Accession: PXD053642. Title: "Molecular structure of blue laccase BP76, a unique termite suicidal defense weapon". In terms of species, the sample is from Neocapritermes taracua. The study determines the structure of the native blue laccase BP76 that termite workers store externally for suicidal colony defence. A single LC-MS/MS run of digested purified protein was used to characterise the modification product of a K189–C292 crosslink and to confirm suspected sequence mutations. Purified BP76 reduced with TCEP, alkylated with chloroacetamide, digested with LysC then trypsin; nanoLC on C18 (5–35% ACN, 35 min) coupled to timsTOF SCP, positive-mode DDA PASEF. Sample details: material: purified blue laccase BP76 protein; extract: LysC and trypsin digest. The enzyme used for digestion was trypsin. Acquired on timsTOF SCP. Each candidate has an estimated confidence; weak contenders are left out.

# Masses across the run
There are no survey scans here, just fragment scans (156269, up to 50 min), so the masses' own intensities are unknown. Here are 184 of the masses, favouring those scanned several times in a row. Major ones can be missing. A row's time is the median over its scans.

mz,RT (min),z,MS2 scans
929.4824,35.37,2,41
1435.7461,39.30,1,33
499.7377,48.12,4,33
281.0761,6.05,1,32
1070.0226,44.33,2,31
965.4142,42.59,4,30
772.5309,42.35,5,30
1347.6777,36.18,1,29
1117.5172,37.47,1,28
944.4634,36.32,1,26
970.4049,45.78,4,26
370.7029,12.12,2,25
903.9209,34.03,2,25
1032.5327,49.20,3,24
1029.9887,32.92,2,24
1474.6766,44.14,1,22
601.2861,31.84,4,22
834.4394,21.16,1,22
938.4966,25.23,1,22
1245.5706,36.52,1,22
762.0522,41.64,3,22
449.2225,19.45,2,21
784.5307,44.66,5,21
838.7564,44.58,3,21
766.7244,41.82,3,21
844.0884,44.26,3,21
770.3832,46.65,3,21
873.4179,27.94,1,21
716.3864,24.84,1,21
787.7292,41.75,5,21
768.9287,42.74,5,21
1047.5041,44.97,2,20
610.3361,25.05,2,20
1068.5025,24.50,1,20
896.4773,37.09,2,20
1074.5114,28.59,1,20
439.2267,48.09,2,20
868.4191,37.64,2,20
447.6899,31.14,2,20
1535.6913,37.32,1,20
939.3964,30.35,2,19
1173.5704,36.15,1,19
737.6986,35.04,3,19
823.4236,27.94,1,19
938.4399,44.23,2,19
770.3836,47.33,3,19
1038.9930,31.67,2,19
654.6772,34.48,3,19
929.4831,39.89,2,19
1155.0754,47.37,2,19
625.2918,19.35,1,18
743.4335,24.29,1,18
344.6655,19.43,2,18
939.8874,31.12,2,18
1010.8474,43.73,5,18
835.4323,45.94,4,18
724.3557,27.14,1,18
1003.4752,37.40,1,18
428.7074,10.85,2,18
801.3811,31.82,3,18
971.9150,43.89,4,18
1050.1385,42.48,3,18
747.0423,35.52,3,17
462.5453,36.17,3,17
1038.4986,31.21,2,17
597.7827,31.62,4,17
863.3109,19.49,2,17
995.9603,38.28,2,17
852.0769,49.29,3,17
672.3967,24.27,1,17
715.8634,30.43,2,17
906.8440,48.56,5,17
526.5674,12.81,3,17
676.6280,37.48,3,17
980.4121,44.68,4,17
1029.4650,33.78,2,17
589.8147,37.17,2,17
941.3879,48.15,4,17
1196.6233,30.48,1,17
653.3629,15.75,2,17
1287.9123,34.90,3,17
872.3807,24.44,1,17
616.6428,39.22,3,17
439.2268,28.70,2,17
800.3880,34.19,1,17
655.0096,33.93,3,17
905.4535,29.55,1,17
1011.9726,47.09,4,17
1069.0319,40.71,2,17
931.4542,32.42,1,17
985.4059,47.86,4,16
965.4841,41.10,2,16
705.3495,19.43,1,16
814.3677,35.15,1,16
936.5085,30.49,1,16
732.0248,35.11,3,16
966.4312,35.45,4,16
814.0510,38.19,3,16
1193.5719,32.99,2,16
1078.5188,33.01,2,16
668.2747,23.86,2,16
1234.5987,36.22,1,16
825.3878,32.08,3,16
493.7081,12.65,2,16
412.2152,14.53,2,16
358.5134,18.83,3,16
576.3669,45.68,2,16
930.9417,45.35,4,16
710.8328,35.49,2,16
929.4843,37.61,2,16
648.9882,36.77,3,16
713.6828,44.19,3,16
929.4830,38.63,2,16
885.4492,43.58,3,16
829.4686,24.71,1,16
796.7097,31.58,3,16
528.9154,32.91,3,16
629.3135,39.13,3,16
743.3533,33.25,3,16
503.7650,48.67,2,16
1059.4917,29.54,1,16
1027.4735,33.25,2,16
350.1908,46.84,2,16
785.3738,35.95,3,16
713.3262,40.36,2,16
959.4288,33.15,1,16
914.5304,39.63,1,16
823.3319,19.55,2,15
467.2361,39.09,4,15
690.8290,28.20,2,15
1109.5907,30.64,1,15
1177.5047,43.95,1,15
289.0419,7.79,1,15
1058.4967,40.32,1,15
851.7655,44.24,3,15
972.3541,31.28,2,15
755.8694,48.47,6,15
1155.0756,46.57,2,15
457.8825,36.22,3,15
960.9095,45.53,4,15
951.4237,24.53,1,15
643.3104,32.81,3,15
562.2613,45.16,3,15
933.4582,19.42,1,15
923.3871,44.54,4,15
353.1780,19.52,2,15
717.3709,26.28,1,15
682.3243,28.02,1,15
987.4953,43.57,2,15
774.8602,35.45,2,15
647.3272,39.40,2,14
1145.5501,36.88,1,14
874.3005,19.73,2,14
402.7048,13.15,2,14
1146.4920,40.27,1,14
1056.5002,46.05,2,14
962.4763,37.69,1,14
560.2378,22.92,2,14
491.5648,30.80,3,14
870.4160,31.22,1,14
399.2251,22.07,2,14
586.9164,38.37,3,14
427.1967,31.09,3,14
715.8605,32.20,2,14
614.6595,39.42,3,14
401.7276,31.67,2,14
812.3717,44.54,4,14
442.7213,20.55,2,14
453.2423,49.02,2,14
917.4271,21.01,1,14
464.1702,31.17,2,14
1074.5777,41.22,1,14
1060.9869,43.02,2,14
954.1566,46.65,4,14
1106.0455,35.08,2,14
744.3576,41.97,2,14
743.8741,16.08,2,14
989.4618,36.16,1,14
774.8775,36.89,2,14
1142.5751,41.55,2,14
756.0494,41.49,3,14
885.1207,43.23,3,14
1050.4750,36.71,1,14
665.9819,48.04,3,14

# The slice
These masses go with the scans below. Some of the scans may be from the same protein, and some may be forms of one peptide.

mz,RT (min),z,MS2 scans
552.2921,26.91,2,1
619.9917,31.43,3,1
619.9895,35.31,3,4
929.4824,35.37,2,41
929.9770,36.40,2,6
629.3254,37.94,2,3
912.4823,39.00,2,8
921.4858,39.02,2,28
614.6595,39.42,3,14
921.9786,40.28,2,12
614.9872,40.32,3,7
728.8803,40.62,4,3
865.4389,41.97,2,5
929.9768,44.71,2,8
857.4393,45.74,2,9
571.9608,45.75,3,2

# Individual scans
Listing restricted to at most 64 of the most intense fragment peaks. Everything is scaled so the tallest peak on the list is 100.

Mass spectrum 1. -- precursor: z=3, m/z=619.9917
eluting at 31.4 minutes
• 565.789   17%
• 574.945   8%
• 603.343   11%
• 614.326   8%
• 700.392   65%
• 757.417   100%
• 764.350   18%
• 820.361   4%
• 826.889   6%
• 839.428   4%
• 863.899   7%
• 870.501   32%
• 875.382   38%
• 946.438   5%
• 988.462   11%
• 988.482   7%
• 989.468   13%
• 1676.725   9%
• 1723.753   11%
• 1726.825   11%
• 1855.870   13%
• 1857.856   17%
Peak assignments: 603.343 [y5+] | 700.392 [y6+ +P] | 757.417 [y7+ +G] | 870.501 [y8+ +I] | 875.382 [b9+] | 988.462 [b10+ +L] | 989.468 [b10+ isotope]
Putative IDs:
- GPTM(ox)LSSGQLIGPPVPYK, probability 85%

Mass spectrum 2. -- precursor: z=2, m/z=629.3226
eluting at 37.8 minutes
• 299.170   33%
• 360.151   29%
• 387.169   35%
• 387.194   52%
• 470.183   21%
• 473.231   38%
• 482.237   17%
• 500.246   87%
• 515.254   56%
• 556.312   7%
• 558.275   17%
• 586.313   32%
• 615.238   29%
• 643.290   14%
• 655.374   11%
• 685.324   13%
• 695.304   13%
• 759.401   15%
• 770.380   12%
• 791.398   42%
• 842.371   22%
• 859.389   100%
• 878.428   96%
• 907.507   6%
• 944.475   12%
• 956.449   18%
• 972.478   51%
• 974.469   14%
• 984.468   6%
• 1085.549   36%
Peak assignments: 387.169 [b4+] | 500.246 [b5+ +L] | 859.389 [b9+] | 972.478 [b10+ +L] | 1085.549 [b11+ +I] | 482.237 [b5-H2O+] | 842.371 [b9-NH3+] | 944.475 [a10+] | 299.170 [int(GQL)]
Putative IDs:
- GPTMLSSGQLIGP, probability 80%

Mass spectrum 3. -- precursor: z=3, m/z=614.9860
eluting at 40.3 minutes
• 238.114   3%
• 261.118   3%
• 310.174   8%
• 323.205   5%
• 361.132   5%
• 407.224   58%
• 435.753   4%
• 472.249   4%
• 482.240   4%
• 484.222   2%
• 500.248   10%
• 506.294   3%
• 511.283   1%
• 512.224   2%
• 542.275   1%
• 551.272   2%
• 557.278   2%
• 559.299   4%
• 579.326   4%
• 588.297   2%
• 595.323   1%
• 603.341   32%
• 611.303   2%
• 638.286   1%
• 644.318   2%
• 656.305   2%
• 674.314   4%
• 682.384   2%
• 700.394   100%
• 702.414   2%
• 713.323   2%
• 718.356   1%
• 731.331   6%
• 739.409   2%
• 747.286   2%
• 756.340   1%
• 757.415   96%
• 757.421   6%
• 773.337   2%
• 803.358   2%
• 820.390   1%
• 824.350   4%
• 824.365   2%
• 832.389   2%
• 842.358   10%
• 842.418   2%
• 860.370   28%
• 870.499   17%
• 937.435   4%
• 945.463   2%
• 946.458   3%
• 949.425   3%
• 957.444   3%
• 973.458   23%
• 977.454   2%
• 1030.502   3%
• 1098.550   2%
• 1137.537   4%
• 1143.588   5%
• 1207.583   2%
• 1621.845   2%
Relative to scan 1, this peptide measures about 15.02 Da lighter. The peaks in common include that scan's y5+, y6+, y7+ and y8+. Shifted by that mass: that scan's b9+ to 860.370, b10+ to 973.458.
Peak assignments: 310.174 [y2+ +YK] | 407.224 [y3+ +P] | 506.294 [y4+ +V] | 603.341 [y5+ +P] | 700.394 [y6+ +P] | 757.421 [y7+ +G] | 870.499 [y8+ +I] | 435.753 [y8++] | 500.248 [b5+] | 674.314 [b7+ +SS] | 731.331 [b8+ +G] | 860.370 [b9+ +Q(deam)] | 973.458 [b10+ +L] | 238.114 [b3-H2O+] | 482.240 [b5-H2O+] | 656.305 [b7-H2O+] | 713.323 [b8-H2O+] | 842.358 [b9-H2O+] | 945.463 [a10+] | 361.132 [int(SSGQ(deam))]
Putative IDs:
- GPTMLSSGQ(deam)LIGPPVPYK, probability 99%

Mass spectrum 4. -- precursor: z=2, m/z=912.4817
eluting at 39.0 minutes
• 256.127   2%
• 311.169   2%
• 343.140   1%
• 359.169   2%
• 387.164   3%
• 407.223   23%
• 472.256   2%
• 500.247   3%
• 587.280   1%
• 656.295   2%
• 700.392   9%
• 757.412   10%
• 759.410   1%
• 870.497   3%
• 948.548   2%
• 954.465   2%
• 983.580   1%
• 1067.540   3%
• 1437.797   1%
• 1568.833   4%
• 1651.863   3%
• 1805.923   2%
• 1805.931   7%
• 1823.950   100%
Relative to scan 3, this peptide measures about 18.99 Da lighter. Recurring here: that scan's b5+, y3+, y6+, y7+ and y8+. Moved by the same mass: that scan's b10+ to 954.465.
Peak assignments: 407.223 [y3+ +PYK] | 700.392 [y6+ +PPV] | 757.412 [y7+ +G] | 870.497 [y8+ +I] | 983.580 [y9+ +L] | 1437.797 [y14+] | 1568.833 [y15+ +M] | 256.127 [b3+ +GPT] | 387.164 [b4+ +M] | 500.247 [b5+ +L] | 587.280 [b6+ +S] | 656.295 [b7+ +S(-h2o)] | 954.465 [b10+ +GQL] | 1067.540 [b11+ +I] | 1651.863 [y16-H2O+] | 359.169 [a4+] | 1823.950 [parent+]
Putative IDs:
- GPTMLSS(-h2o)GQLIGPPVPYK, probability 80%
- GPTMLS(-h2o)SGQLIGPPVPYK, probability 5%
The fragments leave the site open.

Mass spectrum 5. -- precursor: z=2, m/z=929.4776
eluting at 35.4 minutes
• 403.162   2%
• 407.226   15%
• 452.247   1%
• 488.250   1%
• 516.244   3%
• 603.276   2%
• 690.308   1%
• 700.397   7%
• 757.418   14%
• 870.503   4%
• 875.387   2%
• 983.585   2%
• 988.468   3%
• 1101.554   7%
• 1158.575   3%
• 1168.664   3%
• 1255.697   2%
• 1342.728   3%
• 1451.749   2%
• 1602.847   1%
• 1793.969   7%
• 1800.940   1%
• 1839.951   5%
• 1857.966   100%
The same neutral mass as scan 1, at another charge, but 4 min later. The peaks in common include scan 1's b9+, b10+, y6+, y7+ and y8+.
Peak assignments: 407.226 [y3+ +PYK] | 700.397 [y6+ +PPV] | 757.418 [y7+ +G] | 870.503 [y8+ +I] | 983.585 [y9+ +L] | 1168.664 [y11+ +GQ] | 1255.697 [y12+ +S] | 1342.728 [y13+ +S] | 1602.847 [y15+ +M(ox)L] | 1800.940 [y17+ +PT] | 403.162 [b4+] | 516.244 [b5+ +L] | 603.276 [b6+ +S] | 690.308 [b7+ +S] | 875.387 [b9+ +GQ] | 988.468 [b10+ +L] | 1101.554 [b11+ +I] | 1158.575 [b12+ +G] | 1451.749 [b15+ +PPV] | 452.247 [b5-CH4SO+] | 488.250 [a5+] | 1857.966 [parent+]
Putative IDs:
- GPTM(ox)LSSGQLIGPPVPYK, probability 99%

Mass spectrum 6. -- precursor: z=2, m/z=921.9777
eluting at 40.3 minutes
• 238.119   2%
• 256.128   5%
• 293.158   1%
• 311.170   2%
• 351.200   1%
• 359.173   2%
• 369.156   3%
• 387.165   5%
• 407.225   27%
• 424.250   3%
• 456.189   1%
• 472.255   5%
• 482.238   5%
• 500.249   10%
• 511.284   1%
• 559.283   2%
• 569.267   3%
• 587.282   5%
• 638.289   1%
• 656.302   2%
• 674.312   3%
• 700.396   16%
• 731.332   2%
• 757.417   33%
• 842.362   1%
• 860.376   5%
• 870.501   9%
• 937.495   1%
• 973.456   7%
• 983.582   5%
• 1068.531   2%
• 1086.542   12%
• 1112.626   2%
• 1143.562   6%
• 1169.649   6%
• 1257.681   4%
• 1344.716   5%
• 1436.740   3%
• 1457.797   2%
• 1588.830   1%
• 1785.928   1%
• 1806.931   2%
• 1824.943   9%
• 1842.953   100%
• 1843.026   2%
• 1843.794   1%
Same neutral mass as scan 3, at another charge and at about the same time. Recurring here: that scan's b7+, b8+, b9+, b10+, y3+, y6+, y7+ and y8+.
Peak assignments: 407.225 [y3+ +PYK] | 700.396 [y6+ +PPV] | 757.417 [y7+ +G] | 870.501 [y8+ +I] | 983.582 [y9+ +L] | 1112.626 [y10+ +Q(deam)] | 1169.649 [y11+ +G] | 1785.928 [y17+] | 256.128 [b3+ +GPT] | 387.165 [b4+ +M] | 500.249 [b5+ +L] | 587.282 [b6+ +S] | 674.312 [b7+ +S] | 731.332 [b8+ +G] | 860.376 [b9+ +Q(deam)] | 973.456 [b10+ +L] | 1086.542 [b11+ +I] | 1143.562 [b12+ +G] | 1436.740 [b15+ +PPV] | 238.119 [b3-H2O+] | 369.156 [b4-H2O+] | 482.238 [b5-H2O+] | 569.267 [b6-H2O+] | 656.302 [b7-H2O+] | 842.362 [b9-H2O+] | 1068.531 [b11-H2O+] | 359.173 [a4+] | 472.255 [a5+] | 559.283 [a6+] | 1842.953 [parent+] | 351.200 [int(GPPV)]
Putative IDs:
- GPTMLSSGQ(deam)LIGPPVPYK, probability 99%

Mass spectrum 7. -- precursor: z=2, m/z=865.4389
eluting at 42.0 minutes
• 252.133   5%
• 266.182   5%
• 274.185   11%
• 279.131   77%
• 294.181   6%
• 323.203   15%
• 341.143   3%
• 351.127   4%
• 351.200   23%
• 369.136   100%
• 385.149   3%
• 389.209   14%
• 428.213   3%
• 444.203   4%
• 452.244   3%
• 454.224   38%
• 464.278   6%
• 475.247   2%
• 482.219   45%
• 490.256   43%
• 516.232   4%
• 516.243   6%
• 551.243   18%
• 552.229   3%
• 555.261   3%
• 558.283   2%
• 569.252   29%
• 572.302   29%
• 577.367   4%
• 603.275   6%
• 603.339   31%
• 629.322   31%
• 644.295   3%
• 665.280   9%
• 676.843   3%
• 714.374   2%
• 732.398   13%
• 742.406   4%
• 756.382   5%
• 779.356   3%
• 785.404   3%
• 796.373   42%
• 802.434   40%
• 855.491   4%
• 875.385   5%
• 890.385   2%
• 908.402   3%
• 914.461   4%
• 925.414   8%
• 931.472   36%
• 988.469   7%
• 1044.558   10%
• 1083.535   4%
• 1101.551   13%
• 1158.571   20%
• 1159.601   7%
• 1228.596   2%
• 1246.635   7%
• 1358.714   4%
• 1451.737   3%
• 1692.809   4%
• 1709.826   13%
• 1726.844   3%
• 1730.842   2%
Against scan 5, the neutral mass is about 128.08 Da lighter. Recurring here: that scan's b5+, b6+, b9+, b10+, b11+, b12+ and b15+. Shifted by that mass: that scan's y9+ to 855.491 (y8+ here).
Peak assignments: 279.131 [y2+ +PY] | 475.247 [y4+ +PV] | 572.302 [y5+ +P] | 629.322 [y6+ +G] | 742.406 [y7+ +I] | 855.491 [y8+ +L] | 516.243 [b5+] | 603.275 [b6+ +S] | 875.385 [b9+ +SGQ] | 988.469 [b10+ +L] | 1101.551 [b11+ +I] | 1158.571 [b12+ +G] | 1451.737 [b15+ +PPV] | 385.149 [b4-H2O+] | 452.244 [b5-CH4SO+] | 1083.535 [b11-H2O+] | 252.133 [int(GPP)] | 294.181 [int(PPV)] | 351.200 [int(GPPV)]
Putative IDs:
- GPTM(ox)LSSGQLIGPPVPY, probability 98%

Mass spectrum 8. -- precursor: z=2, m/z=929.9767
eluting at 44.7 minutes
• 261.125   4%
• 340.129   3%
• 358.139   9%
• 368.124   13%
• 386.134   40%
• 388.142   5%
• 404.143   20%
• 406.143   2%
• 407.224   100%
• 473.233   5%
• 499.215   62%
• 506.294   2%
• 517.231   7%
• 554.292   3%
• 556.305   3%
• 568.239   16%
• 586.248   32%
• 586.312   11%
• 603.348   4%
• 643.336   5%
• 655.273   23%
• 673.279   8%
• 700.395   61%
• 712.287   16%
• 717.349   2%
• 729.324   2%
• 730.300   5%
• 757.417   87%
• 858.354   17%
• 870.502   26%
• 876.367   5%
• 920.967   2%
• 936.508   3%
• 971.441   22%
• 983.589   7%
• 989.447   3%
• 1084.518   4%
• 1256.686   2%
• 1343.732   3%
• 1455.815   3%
Peak assignments: -
Putative IDs: no peptide assigned

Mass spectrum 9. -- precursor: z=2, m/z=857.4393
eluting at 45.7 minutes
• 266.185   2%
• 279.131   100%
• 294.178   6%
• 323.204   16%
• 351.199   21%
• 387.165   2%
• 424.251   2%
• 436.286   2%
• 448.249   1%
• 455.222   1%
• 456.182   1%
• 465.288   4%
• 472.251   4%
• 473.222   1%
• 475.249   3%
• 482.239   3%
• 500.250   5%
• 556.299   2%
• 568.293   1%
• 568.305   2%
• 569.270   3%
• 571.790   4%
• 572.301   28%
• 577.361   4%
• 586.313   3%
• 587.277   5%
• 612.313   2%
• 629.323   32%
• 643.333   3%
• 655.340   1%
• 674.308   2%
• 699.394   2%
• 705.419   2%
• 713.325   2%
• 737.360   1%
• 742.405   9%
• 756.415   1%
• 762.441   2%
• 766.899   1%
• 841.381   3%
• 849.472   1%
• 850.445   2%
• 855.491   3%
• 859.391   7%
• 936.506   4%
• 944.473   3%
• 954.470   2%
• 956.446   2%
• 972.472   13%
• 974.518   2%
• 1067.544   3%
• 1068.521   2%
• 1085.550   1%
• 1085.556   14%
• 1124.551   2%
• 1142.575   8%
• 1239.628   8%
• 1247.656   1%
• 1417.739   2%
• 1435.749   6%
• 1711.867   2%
Compared with scan 7, this peptide measures about 16.00 Da lighter. The peaks in common include scan 7's y2+, y4+, y5+, y6+, y7+ and y8+. Moved by the same mass: that scan's b5+ to 500.250, b6+ to 587.277, b9+ to 859.391, b10+ to 972.472, b11+ to 1085.556.
Peak assignments: 279.131 [y2+ +PY] | 475.249 [y4+ +PV] | 572.301 [y5+ +P] | 629.323 [y6+ +G] | 742.405 [y7+ +I] | 855.491 [y8+ +L] | 387.165 [b4+] | 500.250 [b5+ +L] | 587.277 [b6+ +S] | 674.308 [b7+ +S] | 859.391 [b9+ +GQ] | 972.472 [b10+ +L] | 1085.556 [b11+ +I] | 1142.575 [b12+ +G] | 1239.628 [b13+ +P] | 1435.749 [b15+ +PV] | 482.239 [b5-H2O+] | 569.270 [b6-H2O+] | 713.325 [b8-H2O+] | 841.381 [b9-H2O+] | 954.470 [b10-H2O+] | 1067.544 [b11-H2O+] | 1068.521 [b11-NH3+] | 1417.739 [b15-H2O+] | 472.251 [a5+] | 944.473 [a10+] | 294.178 [int(PPV)] | 351.199 [int(GPPV)]
Putative IDs:
- GPTMLSSGQLIGPPVPY, probability 99%

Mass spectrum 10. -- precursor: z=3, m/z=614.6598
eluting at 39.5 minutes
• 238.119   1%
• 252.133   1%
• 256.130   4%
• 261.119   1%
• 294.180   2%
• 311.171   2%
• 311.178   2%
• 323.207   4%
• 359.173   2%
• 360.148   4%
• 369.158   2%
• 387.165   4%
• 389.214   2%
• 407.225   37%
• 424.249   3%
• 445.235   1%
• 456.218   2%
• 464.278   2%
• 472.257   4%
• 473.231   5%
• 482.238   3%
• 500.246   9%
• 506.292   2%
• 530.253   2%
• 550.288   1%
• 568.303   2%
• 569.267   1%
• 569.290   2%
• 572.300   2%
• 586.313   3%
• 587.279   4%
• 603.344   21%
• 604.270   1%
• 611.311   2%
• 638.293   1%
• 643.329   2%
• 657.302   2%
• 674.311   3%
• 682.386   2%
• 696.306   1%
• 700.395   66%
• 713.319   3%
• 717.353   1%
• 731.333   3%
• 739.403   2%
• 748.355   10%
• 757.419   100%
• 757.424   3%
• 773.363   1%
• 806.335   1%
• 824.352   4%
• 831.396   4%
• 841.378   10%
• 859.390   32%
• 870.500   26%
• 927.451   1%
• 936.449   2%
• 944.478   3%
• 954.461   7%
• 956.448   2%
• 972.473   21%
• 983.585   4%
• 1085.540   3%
Against scan 3, this peptide measures about 0.98 Da lighter. Shared peaks include scan 3's b7+, b8+, y3+, y4+, y5+, y6+, y7+ and y8+. Moved by the same mass: that scan's b9+ to 859.390, b10+ to 972.473.
Peak assignments: 407.225 [y3+ +PYK] | 506.292 [y4+ +V] | 603.344 [y5+ +P] | 700.395 [y6+ +P] | 757.424 [y7+ +G] | 870.500 [y8+ +I] | 983.585 [y9+ +L] | 256.130 [b3+ +GPT] | 387.165 [b4+ +M] | 500.246 [b5+ +L] | 587.279 [b6+ +S] | 674.311 [b7+ +S] | 731.333 [b8+ +G] | 859.390 [b9+ +Q] | 972.473 [b10+ +L] | 389.214 [y3-H2O+] | 586.313 [y5-NH3+] | 238.119 [b3-H2O+] | 369.158 [b4-H2O+] | 482.238 [b5-H2O+] | 569.267 [b6-H2O+] | 713.319 [b8-H2O+] | 841.378 [b9-H2O+] | 954.461 [b10-H2O+] | 359.173 [a4+] | 472.257 [a5+] | 831.396 [a9+] | 944.478 [a10+] | 252.133 [int(GPP)] | 261.119 [int(PY)] | 294.180 [int(PPV)] | 360.148 [int(SSGQ)]
Putative IDs:
- GPTMLSSGQLIGPPVPYK, probability 99%

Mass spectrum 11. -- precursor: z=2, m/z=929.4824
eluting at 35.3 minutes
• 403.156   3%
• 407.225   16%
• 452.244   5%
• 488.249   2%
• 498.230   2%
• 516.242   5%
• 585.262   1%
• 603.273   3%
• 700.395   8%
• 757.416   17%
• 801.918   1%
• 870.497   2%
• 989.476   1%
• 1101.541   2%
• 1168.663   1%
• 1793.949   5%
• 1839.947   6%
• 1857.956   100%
The same neutral mass as scan 1, in a different charge state, but 4 min later. Shared peaks include scan 1's y6+, y7+ and y8+.
Peak assignments: 407.225 [y3+ +PYK] | 700.395 [y6+ +PPV] | 757.416 [y7+ +G] | 870.497 [y8+ +I] | 1168.663 [y11+ +GQL] | 801.918 [y15++] | 403.156 [b4+] | 516.242 [b5+ +L] | 603.273 [b6+ +S] | 1101.541 [b11+] | 452.244 [b5-CH4SO+] | 498.230 [b5-H2O+] | 585.262 [b6-H2O+] | 488.249 [a5+] | 1857.956 [parent+]
Putative IDs:
- GPTM(ox)LSSGQLIGPPVPYK, probability 90%

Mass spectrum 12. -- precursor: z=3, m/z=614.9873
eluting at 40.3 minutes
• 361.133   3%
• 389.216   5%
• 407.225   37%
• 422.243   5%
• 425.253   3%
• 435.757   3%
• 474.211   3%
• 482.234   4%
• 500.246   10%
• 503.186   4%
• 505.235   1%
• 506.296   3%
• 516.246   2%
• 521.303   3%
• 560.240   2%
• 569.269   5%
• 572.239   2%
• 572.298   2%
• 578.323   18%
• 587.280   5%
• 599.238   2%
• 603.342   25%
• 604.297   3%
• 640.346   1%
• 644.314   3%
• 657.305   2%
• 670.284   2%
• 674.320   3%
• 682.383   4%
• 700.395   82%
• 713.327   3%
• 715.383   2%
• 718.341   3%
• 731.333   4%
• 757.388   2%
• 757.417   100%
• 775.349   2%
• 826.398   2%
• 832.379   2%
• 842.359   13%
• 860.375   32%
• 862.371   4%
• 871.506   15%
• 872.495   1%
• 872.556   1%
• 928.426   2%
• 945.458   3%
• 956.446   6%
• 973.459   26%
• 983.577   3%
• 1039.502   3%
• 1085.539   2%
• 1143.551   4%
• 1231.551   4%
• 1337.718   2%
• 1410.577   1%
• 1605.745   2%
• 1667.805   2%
Same neutral mass as scan 6, at another charge and at about the same time. Shared peaks include scan 6's b8+, b9+, b10+, b12+, y3+, y6+, y7+ and y9+.
Peak assignments: 407.225 [y3+ +PYK] | 506.296 [y4+ +V] | 603.342 [y5+ +P] | 700.395 [y6+ +P] | 757.417 [y7+ +G] | 435.757 [y8++ +I] | 983.577 [y9+ +L] | 500.246 [b5+] | 587.280 [b6+ +S] | 674.320 [b7+ +S] | 731.333 [b8+ +G] | 860.375 [b9+ +Q(deam)] | 973.459 [b10+ +L] | 1143.551 [b12+ +IG] | 389.216 [y3-H2O+] | 482.234 [b5-H2O+] | 569.269 [b6-H2O+] | 713.327 [b8-H2O+] | 842.359 [b9-H2O+] | 956.446 [b10-NH3+] | 832.379 [a9+] | 945.458 [a10+] | 361.133 [int(SSGQ(deam))]
Putative IDs:
- GPTMLSSGQ(deam)LIGPPVPYK, probability 99%

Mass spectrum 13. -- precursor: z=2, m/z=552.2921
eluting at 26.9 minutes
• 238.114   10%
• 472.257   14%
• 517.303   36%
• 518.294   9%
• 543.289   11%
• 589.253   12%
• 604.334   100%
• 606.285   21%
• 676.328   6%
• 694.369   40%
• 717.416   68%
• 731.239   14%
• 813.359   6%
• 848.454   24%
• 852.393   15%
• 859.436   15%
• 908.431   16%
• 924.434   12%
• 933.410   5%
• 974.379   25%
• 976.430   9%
Peak assignments: 517.303 [y5+] | 604.334 [y6+ +S] | 717.416 [y7+ +L] | 848.454 [y8+ +M] | 543.289 [parent-H2O++]
Putative IDs:
- GPTMLSSGQLI, probability 55%

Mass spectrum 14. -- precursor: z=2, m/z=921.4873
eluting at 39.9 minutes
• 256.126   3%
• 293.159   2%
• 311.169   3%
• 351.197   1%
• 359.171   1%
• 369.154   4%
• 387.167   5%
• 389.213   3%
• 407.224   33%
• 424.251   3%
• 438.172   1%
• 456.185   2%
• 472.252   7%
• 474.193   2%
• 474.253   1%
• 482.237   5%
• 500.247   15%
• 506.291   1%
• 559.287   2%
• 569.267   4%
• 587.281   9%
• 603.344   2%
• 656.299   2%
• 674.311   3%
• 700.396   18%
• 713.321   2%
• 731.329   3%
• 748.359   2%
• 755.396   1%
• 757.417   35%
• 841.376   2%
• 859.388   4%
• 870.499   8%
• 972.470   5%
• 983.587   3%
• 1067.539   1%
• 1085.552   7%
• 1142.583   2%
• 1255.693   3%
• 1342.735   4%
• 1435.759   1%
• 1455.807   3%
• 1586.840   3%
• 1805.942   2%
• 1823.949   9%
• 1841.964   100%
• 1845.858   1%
Same neutral mass as scan 10, at another charge and at about the same time. Recurring here: that scan's b10+, y3+, y4+, y5+, y6+, y7+, y8+ and y9+.
Peak assignments: 407.224 [y3+ +PYK] | 506.291 [y4+ +V] | 603.344 [y5+ +P] | 700.396 [y6+ +P] | 757.417 [y7+ +G] | 870.499 [y8+ +I] | 983.587 [y9+ +L] | 1255.693 [y12+ +SGQ] | 1342.735 [y13+ +S] | 1455.807 [y14+ +L] | 1586.840 [y15+ +M] | 256.126 [b3+ +GPT] | 387.167 [b4+ +M] | 500.247 [b5+ +L] | 587.281 [b6+ +S] | 674.311 [b7+ +S] | 731.329 [b8+ +G] | 859.388 [b9+ +Q] | 972.470 [b10+ +L] | 1085.552 [b11+ +I] | 1142.583 [b12+ +G] | 1435.759 [b15+ +PPV] | 389.213 [y3-H2O+] | 369.154 [b4-H2O+] | 482.237 [b5-H2O+] | 569.267 [b6-H2O+] | 656.299 [b7-H2O+] | 713.321 [b8-H2O+] | 841.376 [b9-H2O+] | 1067.539 [b11-H2O+] | 359.171 [a4+] | 472.252 [a5+] | 559.287 [a6+] | 1841.964 [parent+] | 351.197 [int(GPPV)]
Putative IDs:
- GPTMLSSGQLIGPPVPYK, probability 99%

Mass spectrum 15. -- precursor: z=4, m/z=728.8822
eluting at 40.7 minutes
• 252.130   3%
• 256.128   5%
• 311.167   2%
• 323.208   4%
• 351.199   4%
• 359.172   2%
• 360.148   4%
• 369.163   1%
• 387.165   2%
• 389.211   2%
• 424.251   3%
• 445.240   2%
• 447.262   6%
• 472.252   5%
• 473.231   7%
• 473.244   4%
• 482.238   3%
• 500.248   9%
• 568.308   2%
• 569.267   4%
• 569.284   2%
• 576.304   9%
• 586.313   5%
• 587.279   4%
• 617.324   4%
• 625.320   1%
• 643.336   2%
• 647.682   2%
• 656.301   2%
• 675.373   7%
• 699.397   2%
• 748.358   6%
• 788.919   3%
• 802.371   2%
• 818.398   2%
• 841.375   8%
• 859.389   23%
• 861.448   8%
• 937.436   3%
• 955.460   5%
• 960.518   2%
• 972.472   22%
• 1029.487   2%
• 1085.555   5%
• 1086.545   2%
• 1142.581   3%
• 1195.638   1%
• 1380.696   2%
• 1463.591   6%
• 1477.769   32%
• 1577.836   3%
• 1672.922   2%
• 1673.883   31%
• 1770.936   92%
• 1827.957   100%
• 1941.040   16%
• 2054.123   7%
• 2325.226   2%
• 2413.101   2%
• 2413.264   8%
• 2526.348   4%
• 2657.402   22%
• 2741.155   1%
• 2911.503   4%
Compared with scan 14, the neutral mass is about 1070.54 Da heavier. Shared peaks include that scan's b3+, b4+, b5+, b6+, b9+, b10+, b11+ and b12+. Moved by the same mass: scan 14's y3+ to 1477.769 (y12+ here), y5+ to 1673.883 (y14+ here), y6+ to 1770.936 (y15+ here), y7+ to 1827.957 (y16+ here), y8+ to 1941.040 (y17+ here).
Peak assignments: 447.262 [y4+] | 576.304 [y5+ +E] | 675.373 [y6+ +V] | 861.448 [y7+ +W] | 960.518 [y8+ +V] | 1477.769 [y12+] | 788.919 [y13++ +V] | 1673.883 [y14+ +P] | 1770.936 [y15+ +P] | 1827.957 [y16+ +G] | 1941.040 [y17+ +I] | 647.682 [y17+++] | 2054.123 [y18+ +L] | 2413.264 [y22+] | 2526.348 [y23+ +L] | 2657.402 [y24+ +M] | 256.128 [b3+ +GPT] | 387.165 [b4+ +M] | 500.248 [b5+ +L] | 587.279 [b6+ +S] | 859.389 [b9+ +SGQ] | 972.472 [b10+ +L] | 1085.555 [b11+ +I] | 1142.581 [b12+ +G] | 472.252 [y8-NH3++] | 482.238 [b5-H2O+] | 569.267 [b6-H2O+] | 656.301 [b7-H2O+] | 841.375 [b9-H2O+] | 359.172 [a4+] | 252.130 [int(GPP)] | 351.199 [int(GPPV)] | 360.148 [int(SSGQ)] | 389.211 [int(PYK)] | 617.324 [int(PYKEV)]
Putative IDs:
- GPTMLSSGQLIGPPVPYKEVWVESGKR, probability 99%

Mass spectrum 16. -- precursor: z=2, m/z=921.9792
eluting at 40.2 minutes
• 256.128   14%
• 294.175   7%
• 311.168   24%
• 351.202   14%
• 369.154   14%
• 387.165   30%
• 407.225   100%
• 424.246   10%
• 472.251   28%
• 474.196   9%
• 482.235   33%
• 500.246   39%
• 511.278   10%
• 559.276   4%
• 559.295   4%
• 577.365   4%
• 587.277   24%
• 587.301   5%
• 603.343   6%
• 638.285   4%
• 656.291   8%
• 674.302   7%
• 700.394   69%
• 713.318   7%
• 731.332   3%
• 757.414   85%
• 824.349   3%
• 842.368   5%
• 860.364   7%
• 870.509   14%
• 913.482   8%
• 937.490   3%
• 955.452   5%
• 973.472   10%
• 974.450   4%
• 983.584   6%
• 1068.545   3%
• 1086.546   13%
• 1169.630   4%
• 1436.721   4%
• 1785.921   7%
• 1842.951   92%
The same precursor as scan 6 and at about the same time. Recurring here: scan 6's b15+, y3+, y6+, y7+, y8+, y9+, y11+ and y17+.
Peak assignments: 407.225 [y3+ +PYK] | 603.343 [y5+ +PV] | 700.394 [y6+ +P] | 757.414 [y7+ +G] | 870.509 [y8+ +I] | 983.584 [y9+ +L] | 1169.630 [y11+ +GQ(deam)] | 1785.921 [y17+] | 256.128 [b3+ +GPT] | 387.165 [b4+ +M] | 500.246 [b5+ +L] | 587.277 [b6+ +S] | 674.302 [b7+ +S] | 731.332 [b8+ +G] | 860.364 [b9+ +Q(deam)] | 973.472 [b10+ +L] | 1086.546 [b11+ +I] | 1436.721 [b15+] | 369.154 [b4-H2O+] | 482.235 [b5-H2O+] | 656.291 [b7-H2O+] | 713.318 [b8-H2O+] | 842.368 [b9-H2O+] | 955.452 [b10-H2O+] | 1068.545 [b11-H2O+] | 472.251 [a5+] | 1842.951 [parent+]
Putative IDs:
- GPTMLSSGQ(deam)LIGPPVPYK, probability 99%

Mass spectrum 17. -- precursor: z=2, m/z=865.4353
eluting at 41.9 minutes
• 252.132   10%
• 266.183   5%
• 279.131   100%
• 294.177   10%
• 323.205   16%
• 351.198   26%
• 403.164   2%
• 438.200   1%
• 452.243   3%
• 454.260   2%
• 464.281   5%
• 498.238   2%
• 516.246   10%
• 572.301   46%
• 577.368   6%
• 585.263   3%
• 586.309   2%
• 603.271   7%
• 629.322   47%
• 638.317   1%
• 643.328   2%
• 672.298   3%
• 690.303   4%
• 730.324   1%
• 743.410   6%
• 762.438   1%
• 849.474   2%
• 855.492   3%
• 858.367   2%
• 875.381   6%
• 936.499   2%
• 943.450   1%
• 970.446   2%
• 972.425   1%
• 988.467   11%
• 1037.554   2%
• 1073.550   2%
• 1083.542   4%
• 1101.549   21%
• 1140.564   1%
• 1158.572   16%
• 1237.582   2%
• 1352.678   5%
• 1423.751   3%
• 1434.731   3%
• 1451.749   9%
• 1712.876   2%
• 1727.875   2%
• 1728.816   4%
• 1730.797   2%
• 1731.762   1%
The same precursor as scan 7 and at about the same time. Shared peaks include that scan's b10+, b11+, b12+, b15+, y2+, y5+, y6+ and y8+.
Peak assignments: 279.131 [y2+ +PY] | 572.301 [y5+ +PPV] | 629.322 [y6+ +G] | 855.492 [y8+ +LI] | 403.164 [b4+] | 516.246 [b5+ +L] | 603.271 [b6+ +S] | 690.303 [b7+ +S] | 875.381 [b9+ +GQ] | 988.467 [b10+ +L] | 1101.549 [b11+ +I] | 1158.572 [b12+ +G] | 1352.678 [b14+ +PP] | 1451.749 [b15+ +V] | 452.243 [b5-CH4SO+] | 498.238 [b5-H2O+] | 585.263 [b6-H2O+] | 672.298 [b7-H2O+] | 858.367 [b9-NH3+] | 970.446 [b10-H2O+] | 1037.554 [b11-CH4SO+] | 1083.542 [b11-H2O+] | 1140.564 [b12-H2O+] | 1434.731 [b15-NH3+] | 1073.550 [a11+] | 1423.751 [a15+] | 252.132 [int(GPP)] | 294.177 [int(PPV)] | 351.198 [int(GPPV)]
Putative IDs:
- GPTM(ox)LSSGQLIGPPVPY, probability 99%

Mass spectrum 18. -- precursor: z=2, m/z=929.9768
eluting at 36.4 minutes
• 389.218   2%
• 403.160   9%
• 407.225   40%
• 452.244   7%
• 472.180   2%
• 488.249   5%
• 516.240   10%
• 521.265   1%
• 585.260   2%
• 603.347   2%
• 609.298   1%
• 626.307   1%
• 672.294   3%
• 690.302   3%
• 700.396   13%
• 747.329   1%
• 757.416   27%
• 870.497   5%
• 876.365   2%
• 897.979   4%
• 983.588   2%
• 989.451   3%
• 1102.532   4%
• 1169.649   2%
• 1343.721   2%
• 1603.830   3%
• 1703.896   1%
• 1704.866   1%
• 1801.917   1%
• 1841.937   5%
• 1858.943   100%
Compared with scan 1, this peptide measures about 0.99 Da heavier. The peaks in common include scan 1's y5+, y6+, y7+ and y8+. Moved by the same mass: that scan's b9+ to 876.365, b10+ to 989.451.
Peak assignments: 407.225 [y3+ +PYK] | 603.347 [y5+ +PV] | 700.396 [y6+ +P] | 757.416 [y7+ +G] | 870.497 [y8+ +I] | 983.588 [y9+ +L] | 1169.649 [y11+ +GQ(deam)] | 1343.721 [y13+ +SS] | 1603.830 [y15+ +M(ox)L] | 1704.866 [y16+ +T] | 1801.917 [y17+ +P] | 403.160 [b4+] | 516.240 [b5+ +L] | 690.302 [b7+ +SS] | 747.329 [b8+ +G] | 876.365 [b9+ +Q(deam)] | 989.451 [b10+ +L] | 1102.532 [b11+ +I] | 452.244 [b5-CH4SO+] | 585.260 [b6-H2O+] | 626.307 [b7-CH4SO+] | 672.294 [b7-H2O+] | 488.249 [a5+] | 897.979 [parent-CH4SO++] | 1858.943 [parent+]
Putative IDs:
- GPTM(ox)LSSGQ(deam)LIGPPVPYK, probability 99%

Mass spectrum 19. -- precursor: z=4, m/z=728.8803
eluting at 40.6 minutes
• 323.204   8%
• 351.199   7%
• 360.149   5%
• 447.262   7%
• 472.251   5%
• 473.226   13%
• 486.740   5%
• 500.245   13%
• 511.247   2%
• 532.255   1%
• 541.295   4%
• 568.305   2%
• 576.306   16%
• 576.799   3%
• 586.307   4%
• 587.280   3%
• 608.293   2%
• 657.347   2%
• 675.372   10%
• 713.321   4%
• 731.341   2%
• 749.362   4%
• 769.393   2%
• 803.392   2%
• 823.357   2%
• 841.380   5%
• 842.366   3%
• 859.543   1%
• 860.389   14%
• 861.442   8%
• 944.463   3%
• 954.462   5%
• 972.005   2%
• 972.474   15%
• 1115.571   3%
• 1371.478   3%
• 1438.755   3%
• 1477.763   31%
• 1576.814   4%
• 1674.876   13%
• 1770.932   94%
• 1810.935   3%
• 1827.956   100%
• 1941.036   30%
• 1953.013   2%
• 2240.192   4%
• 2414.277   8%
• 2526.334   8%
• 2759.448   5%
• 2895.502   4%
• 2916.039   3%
The same precursor as scan 15 and at about the same time. Shared peaks include scan 15's y5+, y6+, y7+, y12+, y15+, y16+, y17+ and y23+.
Peak assignments: 447.262 [y4+] | 576.306 [y5+ +E] | 675.372 [y6+ +V] | 861.442 [y7+ +W] | 1477.763 [y12+] | 1576.814 [y13+ +V] | 1770.932 [y15+ +PP] | 1827.956 [y16+ +G] | 1941.036 [y17+ +I] | 2526.334 [y23+] | 500.245 [b5+] | 587.280 [b6+ +S] | 731.341 [b8+ +SG] | 972.474 [b10+ +QL] | 1953.013 [b19+] | 472.251 [y8-NH3++] | 1810.935 [y16-NH3+] | 713.321 [b8-H2O+] | 841.380 [b9-H2O+] | 842.366 [b9-NH3+] | 954.462 [b10-H2O+] | 351.199 [int(GPPV)] | 360.149 [int(SSGQ)]
Putative IDs:
- GPTMLSSGQLIGPPVPYKEVWVESGKR, probability 99%

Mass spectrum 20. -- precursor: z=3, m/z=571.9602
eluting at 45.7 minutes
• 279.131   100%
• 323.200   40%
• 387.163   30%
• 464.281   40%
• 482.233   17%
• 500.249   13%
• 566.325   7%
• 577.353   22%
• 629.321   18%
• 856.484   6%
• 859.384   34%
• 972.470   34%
Same neutral mass as scan 9, at another charge and at about the same time. Recurring here: scan 9's b4+, b5+, b9+, b10+, y2+ and y6+.
Peak assignments: 279.131 [y2+ +PY] | 629.321 [y6+] | 387.163 [b4+] | 500.249 [b5+ +L] | 859.384 [b9+] | 972.470 [b10+ +L] | 482.233 [b5-H2O+]
Putative IDs:
- GPTMLSSGQLIGPPVPY, probability 90%

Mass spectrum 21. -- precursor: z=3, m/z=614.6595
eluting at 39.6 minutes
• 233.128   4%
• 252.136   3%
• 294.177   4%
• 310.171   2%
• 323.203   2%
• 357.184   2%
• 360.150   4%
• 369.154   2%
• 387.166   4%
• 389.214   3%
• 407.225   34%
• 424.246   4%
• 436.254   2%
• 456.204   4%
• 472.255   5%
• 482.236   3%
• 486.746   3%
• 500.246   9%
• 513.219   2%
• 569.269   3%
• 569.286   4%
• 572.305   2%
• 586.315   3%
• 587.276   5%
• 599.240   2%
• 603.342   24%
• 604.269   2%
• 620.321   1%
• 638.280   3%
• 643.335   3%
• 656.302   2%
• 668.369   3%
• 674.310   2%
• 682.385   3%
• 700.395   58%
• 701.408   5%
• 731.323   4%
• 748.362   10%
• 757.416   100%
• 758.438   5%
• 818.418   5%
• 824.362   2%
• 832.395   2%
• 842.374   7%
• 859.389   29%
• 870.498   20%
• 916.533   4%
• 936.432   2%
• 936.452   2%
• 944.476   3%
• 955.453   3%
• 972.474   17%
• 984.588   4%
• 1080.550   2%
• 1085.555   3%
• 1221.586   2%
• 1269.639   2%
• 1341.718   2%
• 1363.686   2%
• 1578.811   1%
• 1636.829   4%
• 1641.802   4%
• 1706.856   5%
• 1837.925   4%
The same precursor as scan 10 and at about the same time. Shared peaks include that scan's b7+, b9+, b10+, y3+, y5+, y6+, y7+ and y8+.
Peak assignments: 310.171 [y2+ +YK] | 407.225 [y3+ +P] | 603.342 [y5+ +PV] | 700.395 [y6+ +P] | 757.416 [y7+ +G] | 870.498 [y8+ +I] | 387.166 [b4+] | 500.246 [b5+ +L] | 587.276 [b6+ +S] | 674.310 [b7+ +S] | 859.389 [b9+ +GQ] | 972.474 [b10+ +L] | 1085.555 [b11+ +I] | 389.214 [y3-H2O+] | 586.315 [y5-NH3+] | 369.154 [b4-H2O+] | 482.236 [b5-H2O+] | 569.269 [b6-H2O+] | 656.302 [b7-H2O+] | 955.453 [b10-NH3+] | 472.255 [a5+] | 944.476 [a10+] | 294.177 [int(PPV)] | 360.150 [int(SSGQ)]
Putative IDs:
- GPTMLSSGQLIGPPVPYK, probability 99%

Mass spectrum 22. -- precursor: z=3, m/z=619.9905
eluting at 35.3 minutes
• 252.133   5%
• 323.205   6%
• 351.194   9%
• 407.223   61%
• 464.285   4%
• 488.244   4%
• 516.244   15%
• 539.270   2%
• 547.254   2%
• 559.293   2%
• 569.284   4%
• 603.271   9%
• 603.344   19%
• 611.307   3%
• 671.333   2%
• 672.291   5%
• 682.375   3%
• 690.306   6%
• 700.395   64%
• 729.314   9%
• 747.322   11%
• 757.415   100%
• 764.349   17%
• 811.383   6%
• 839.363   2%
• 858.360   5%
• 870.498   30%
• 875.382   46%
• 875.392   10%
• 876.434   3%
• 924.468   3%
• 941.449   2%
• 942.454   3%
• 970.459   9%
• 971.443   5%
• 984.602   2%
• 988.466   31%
The same neutral mass as scan 11, at another charge and at about the same time. Shared peaks include that scan's b5+, b6+, y3+, y6+, y7+ and y8+.
Peak assignments: 407.223 [y3+ +PYK] | 603.344 [y5+ +PV] | 700.395 [y6+ +P] | 757.415 [y7+ +G] | 870.498 [y8+ +I] | 516.244 [b5+] | 603.271 [b6+ +S] | 690.306 [b7+ +S] | 747.322 [b8+ +G] | 875.392 [b9+ +Q] | 988.466 [b10+ +L] | 672.291 [b7-H2O+] | 729.314 [b8-H2O+] | 811.383 [b9-CH4SO+] | 858.360 [b9-NH3+] | 924.468 [b10-CH4SO+] | 970.459 [b10-H2O+] | 971.443 [b10-NH3+] | 252.133 [int(GPP)]
Putative IDs:
- GPTM(ox)LSSGQLIGPPVPYK, probability 95%

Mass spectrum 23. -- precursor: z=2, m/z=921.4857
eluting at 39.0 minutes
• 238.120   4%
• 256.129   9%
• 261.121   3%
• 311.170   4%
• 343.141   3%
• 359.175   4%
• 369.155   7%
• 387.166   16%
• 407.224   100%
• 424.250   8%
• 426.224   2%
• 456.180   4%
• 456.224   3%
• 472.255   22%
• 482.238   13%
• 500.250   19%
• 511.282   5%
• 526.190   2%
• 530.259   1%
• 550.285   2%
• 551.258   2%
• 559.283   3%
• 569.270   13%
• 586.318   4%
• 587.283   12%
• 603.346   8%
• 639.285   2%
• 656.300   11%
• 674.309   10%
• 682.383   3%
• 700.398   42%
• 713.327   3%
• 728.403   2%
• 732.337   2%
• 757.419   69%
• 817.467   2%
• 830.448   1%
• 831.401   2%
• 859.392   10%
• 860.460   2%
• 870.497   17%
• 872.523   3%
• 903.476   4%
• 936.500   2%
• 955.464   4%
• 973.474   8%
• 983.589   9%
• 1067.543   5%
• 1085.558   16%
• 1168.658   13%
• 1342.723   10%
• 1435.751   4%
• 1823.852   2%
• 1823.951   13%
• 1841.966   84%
The same neutral mass as scan 21, in a different charge state. Recurring here: that scan's b7+, b9+, b11+, y3+, y5+, y6+, y7+ and y8+.
Peak assignments: 407.224 [y3+ +PYK] | 603.346 [y5+ +PV] | 700.398 [y6+ +P] | 757.419 [y7+ +G] | 870.497 [y8+ +I] | 983.589 [y9+ +L] | 1168.658 [y11+ +GQ] | 1342.723 [y13+ +SS] | 728.403 [y14++ +L] | 256.129 [b3+ +GPT] | 387.166 [b4+ +M] | 500.250 [b5+ +L] | 587.283 [b6+ +S] | 674.309 [b7+ +S] | 859.392 [b9+ +GQ] | 1085.558 [b11+ +LI] | 1435.751 [b15+] | 586.318 [y5-NH3+] | 238.120 [b3-H2O+] | 369.155 [b4-H2O+] | 482.238 [b5-H2O+] | 569.270 [b6-H2O+] | 656.300 [b7-H2O+] | 713.327 [b8-H2O+] | 955.464 [b10-NH3+] | 1067.543 [b11-H2O+] | 472.255 [a5+] | 559.283 [a6+] | 831.401 [a9+] | 1841.966 [parent+] | 261.121 [int(PY)] | 530.259 [int(PTMLS)]
Putative IDs:
- GPTMLSSGQLIGPPVPYK, probability 99%

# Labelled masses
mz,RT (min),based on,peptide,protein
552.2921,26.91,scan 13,GPTMLSSGQLI (uncertain),"Laccase BP76 (A0A0S3AND7), if the peptide is right"
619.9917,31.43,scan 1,GPTM(ox)LSSGQLIGPPVPYK,Laccase BP76 (A0A0S3AND7)
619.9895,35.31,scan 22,GPTM(ox)LSSGQLIGPPVPYK,Laccase BP76 (A0A0S3AND7)
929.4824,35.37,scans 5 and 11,GPTM(ox)LSSGQLIGPPVPYK,Laccase BP76 (A0A0S3AND7)
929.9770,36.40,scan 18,GPTM(ox)LSSGQ(deam)LIGPPVPYK,Laccase BP76 (A0A0S3AND7)
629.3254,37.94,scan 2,GPTMLSSGQLIGP (uncertain),"Laccase BP76 (A0A0S3AND7), if the peptide is right"
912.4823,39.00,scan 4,GPTMLSS(-h2o)GQLIGPPVPYK (site uncertain),Laccase BP76 (A0A0S3AND7)
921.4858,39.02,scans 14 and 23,GPTMLSSGQLIGPPVPYK,Laccase BP76 (A0A0S3AND7)
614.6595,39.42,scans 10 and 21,GPTMLSSGQLIGPPVPYK,Laccase BP76 (A0A0S3AND7)
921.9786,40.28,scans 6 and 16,GPTMLSSGQ(deam)LIGPPVPYK,Laccase BP76 (A0A0S3AND7)
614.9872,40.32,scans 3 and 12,GPTMLSSGQ(deam)LIGPPVPYK,Laccase BP76 (A0A0S3AND7)
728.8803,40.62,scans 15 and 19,GPTMLSSGQLIGPPVPYKEVWVESGKR,Laccase BP76 (A0A0S3AND7)
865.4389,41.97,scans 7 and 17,GPTM(ox)LSSGQLIGPPVPY,Laccase BP76 (A0A0S3AND7)
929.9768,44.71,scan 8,no label,-
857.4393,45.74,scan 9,GPTMLSSGQLIGPPVPY,Laccase BP76 (A0A0S3AND7)
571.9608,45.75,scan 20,GPTMLSSGQLIGPPVPY,Laccase BP76 (A0A0S3AND7)

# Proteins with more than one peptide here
- Scans 1, 3, 4, 5, 6, 7, 9, 10, 11, 12, 14, 15, 16, 17, 18, 19, 20, 21, 22 and 23: 3 peptides of Laccase BP76 (A0A0S3AND7, Neocapritermes taracua). These scans cover residues 256-282 of its 657 residues. Scans 2 and 13 may belong here too.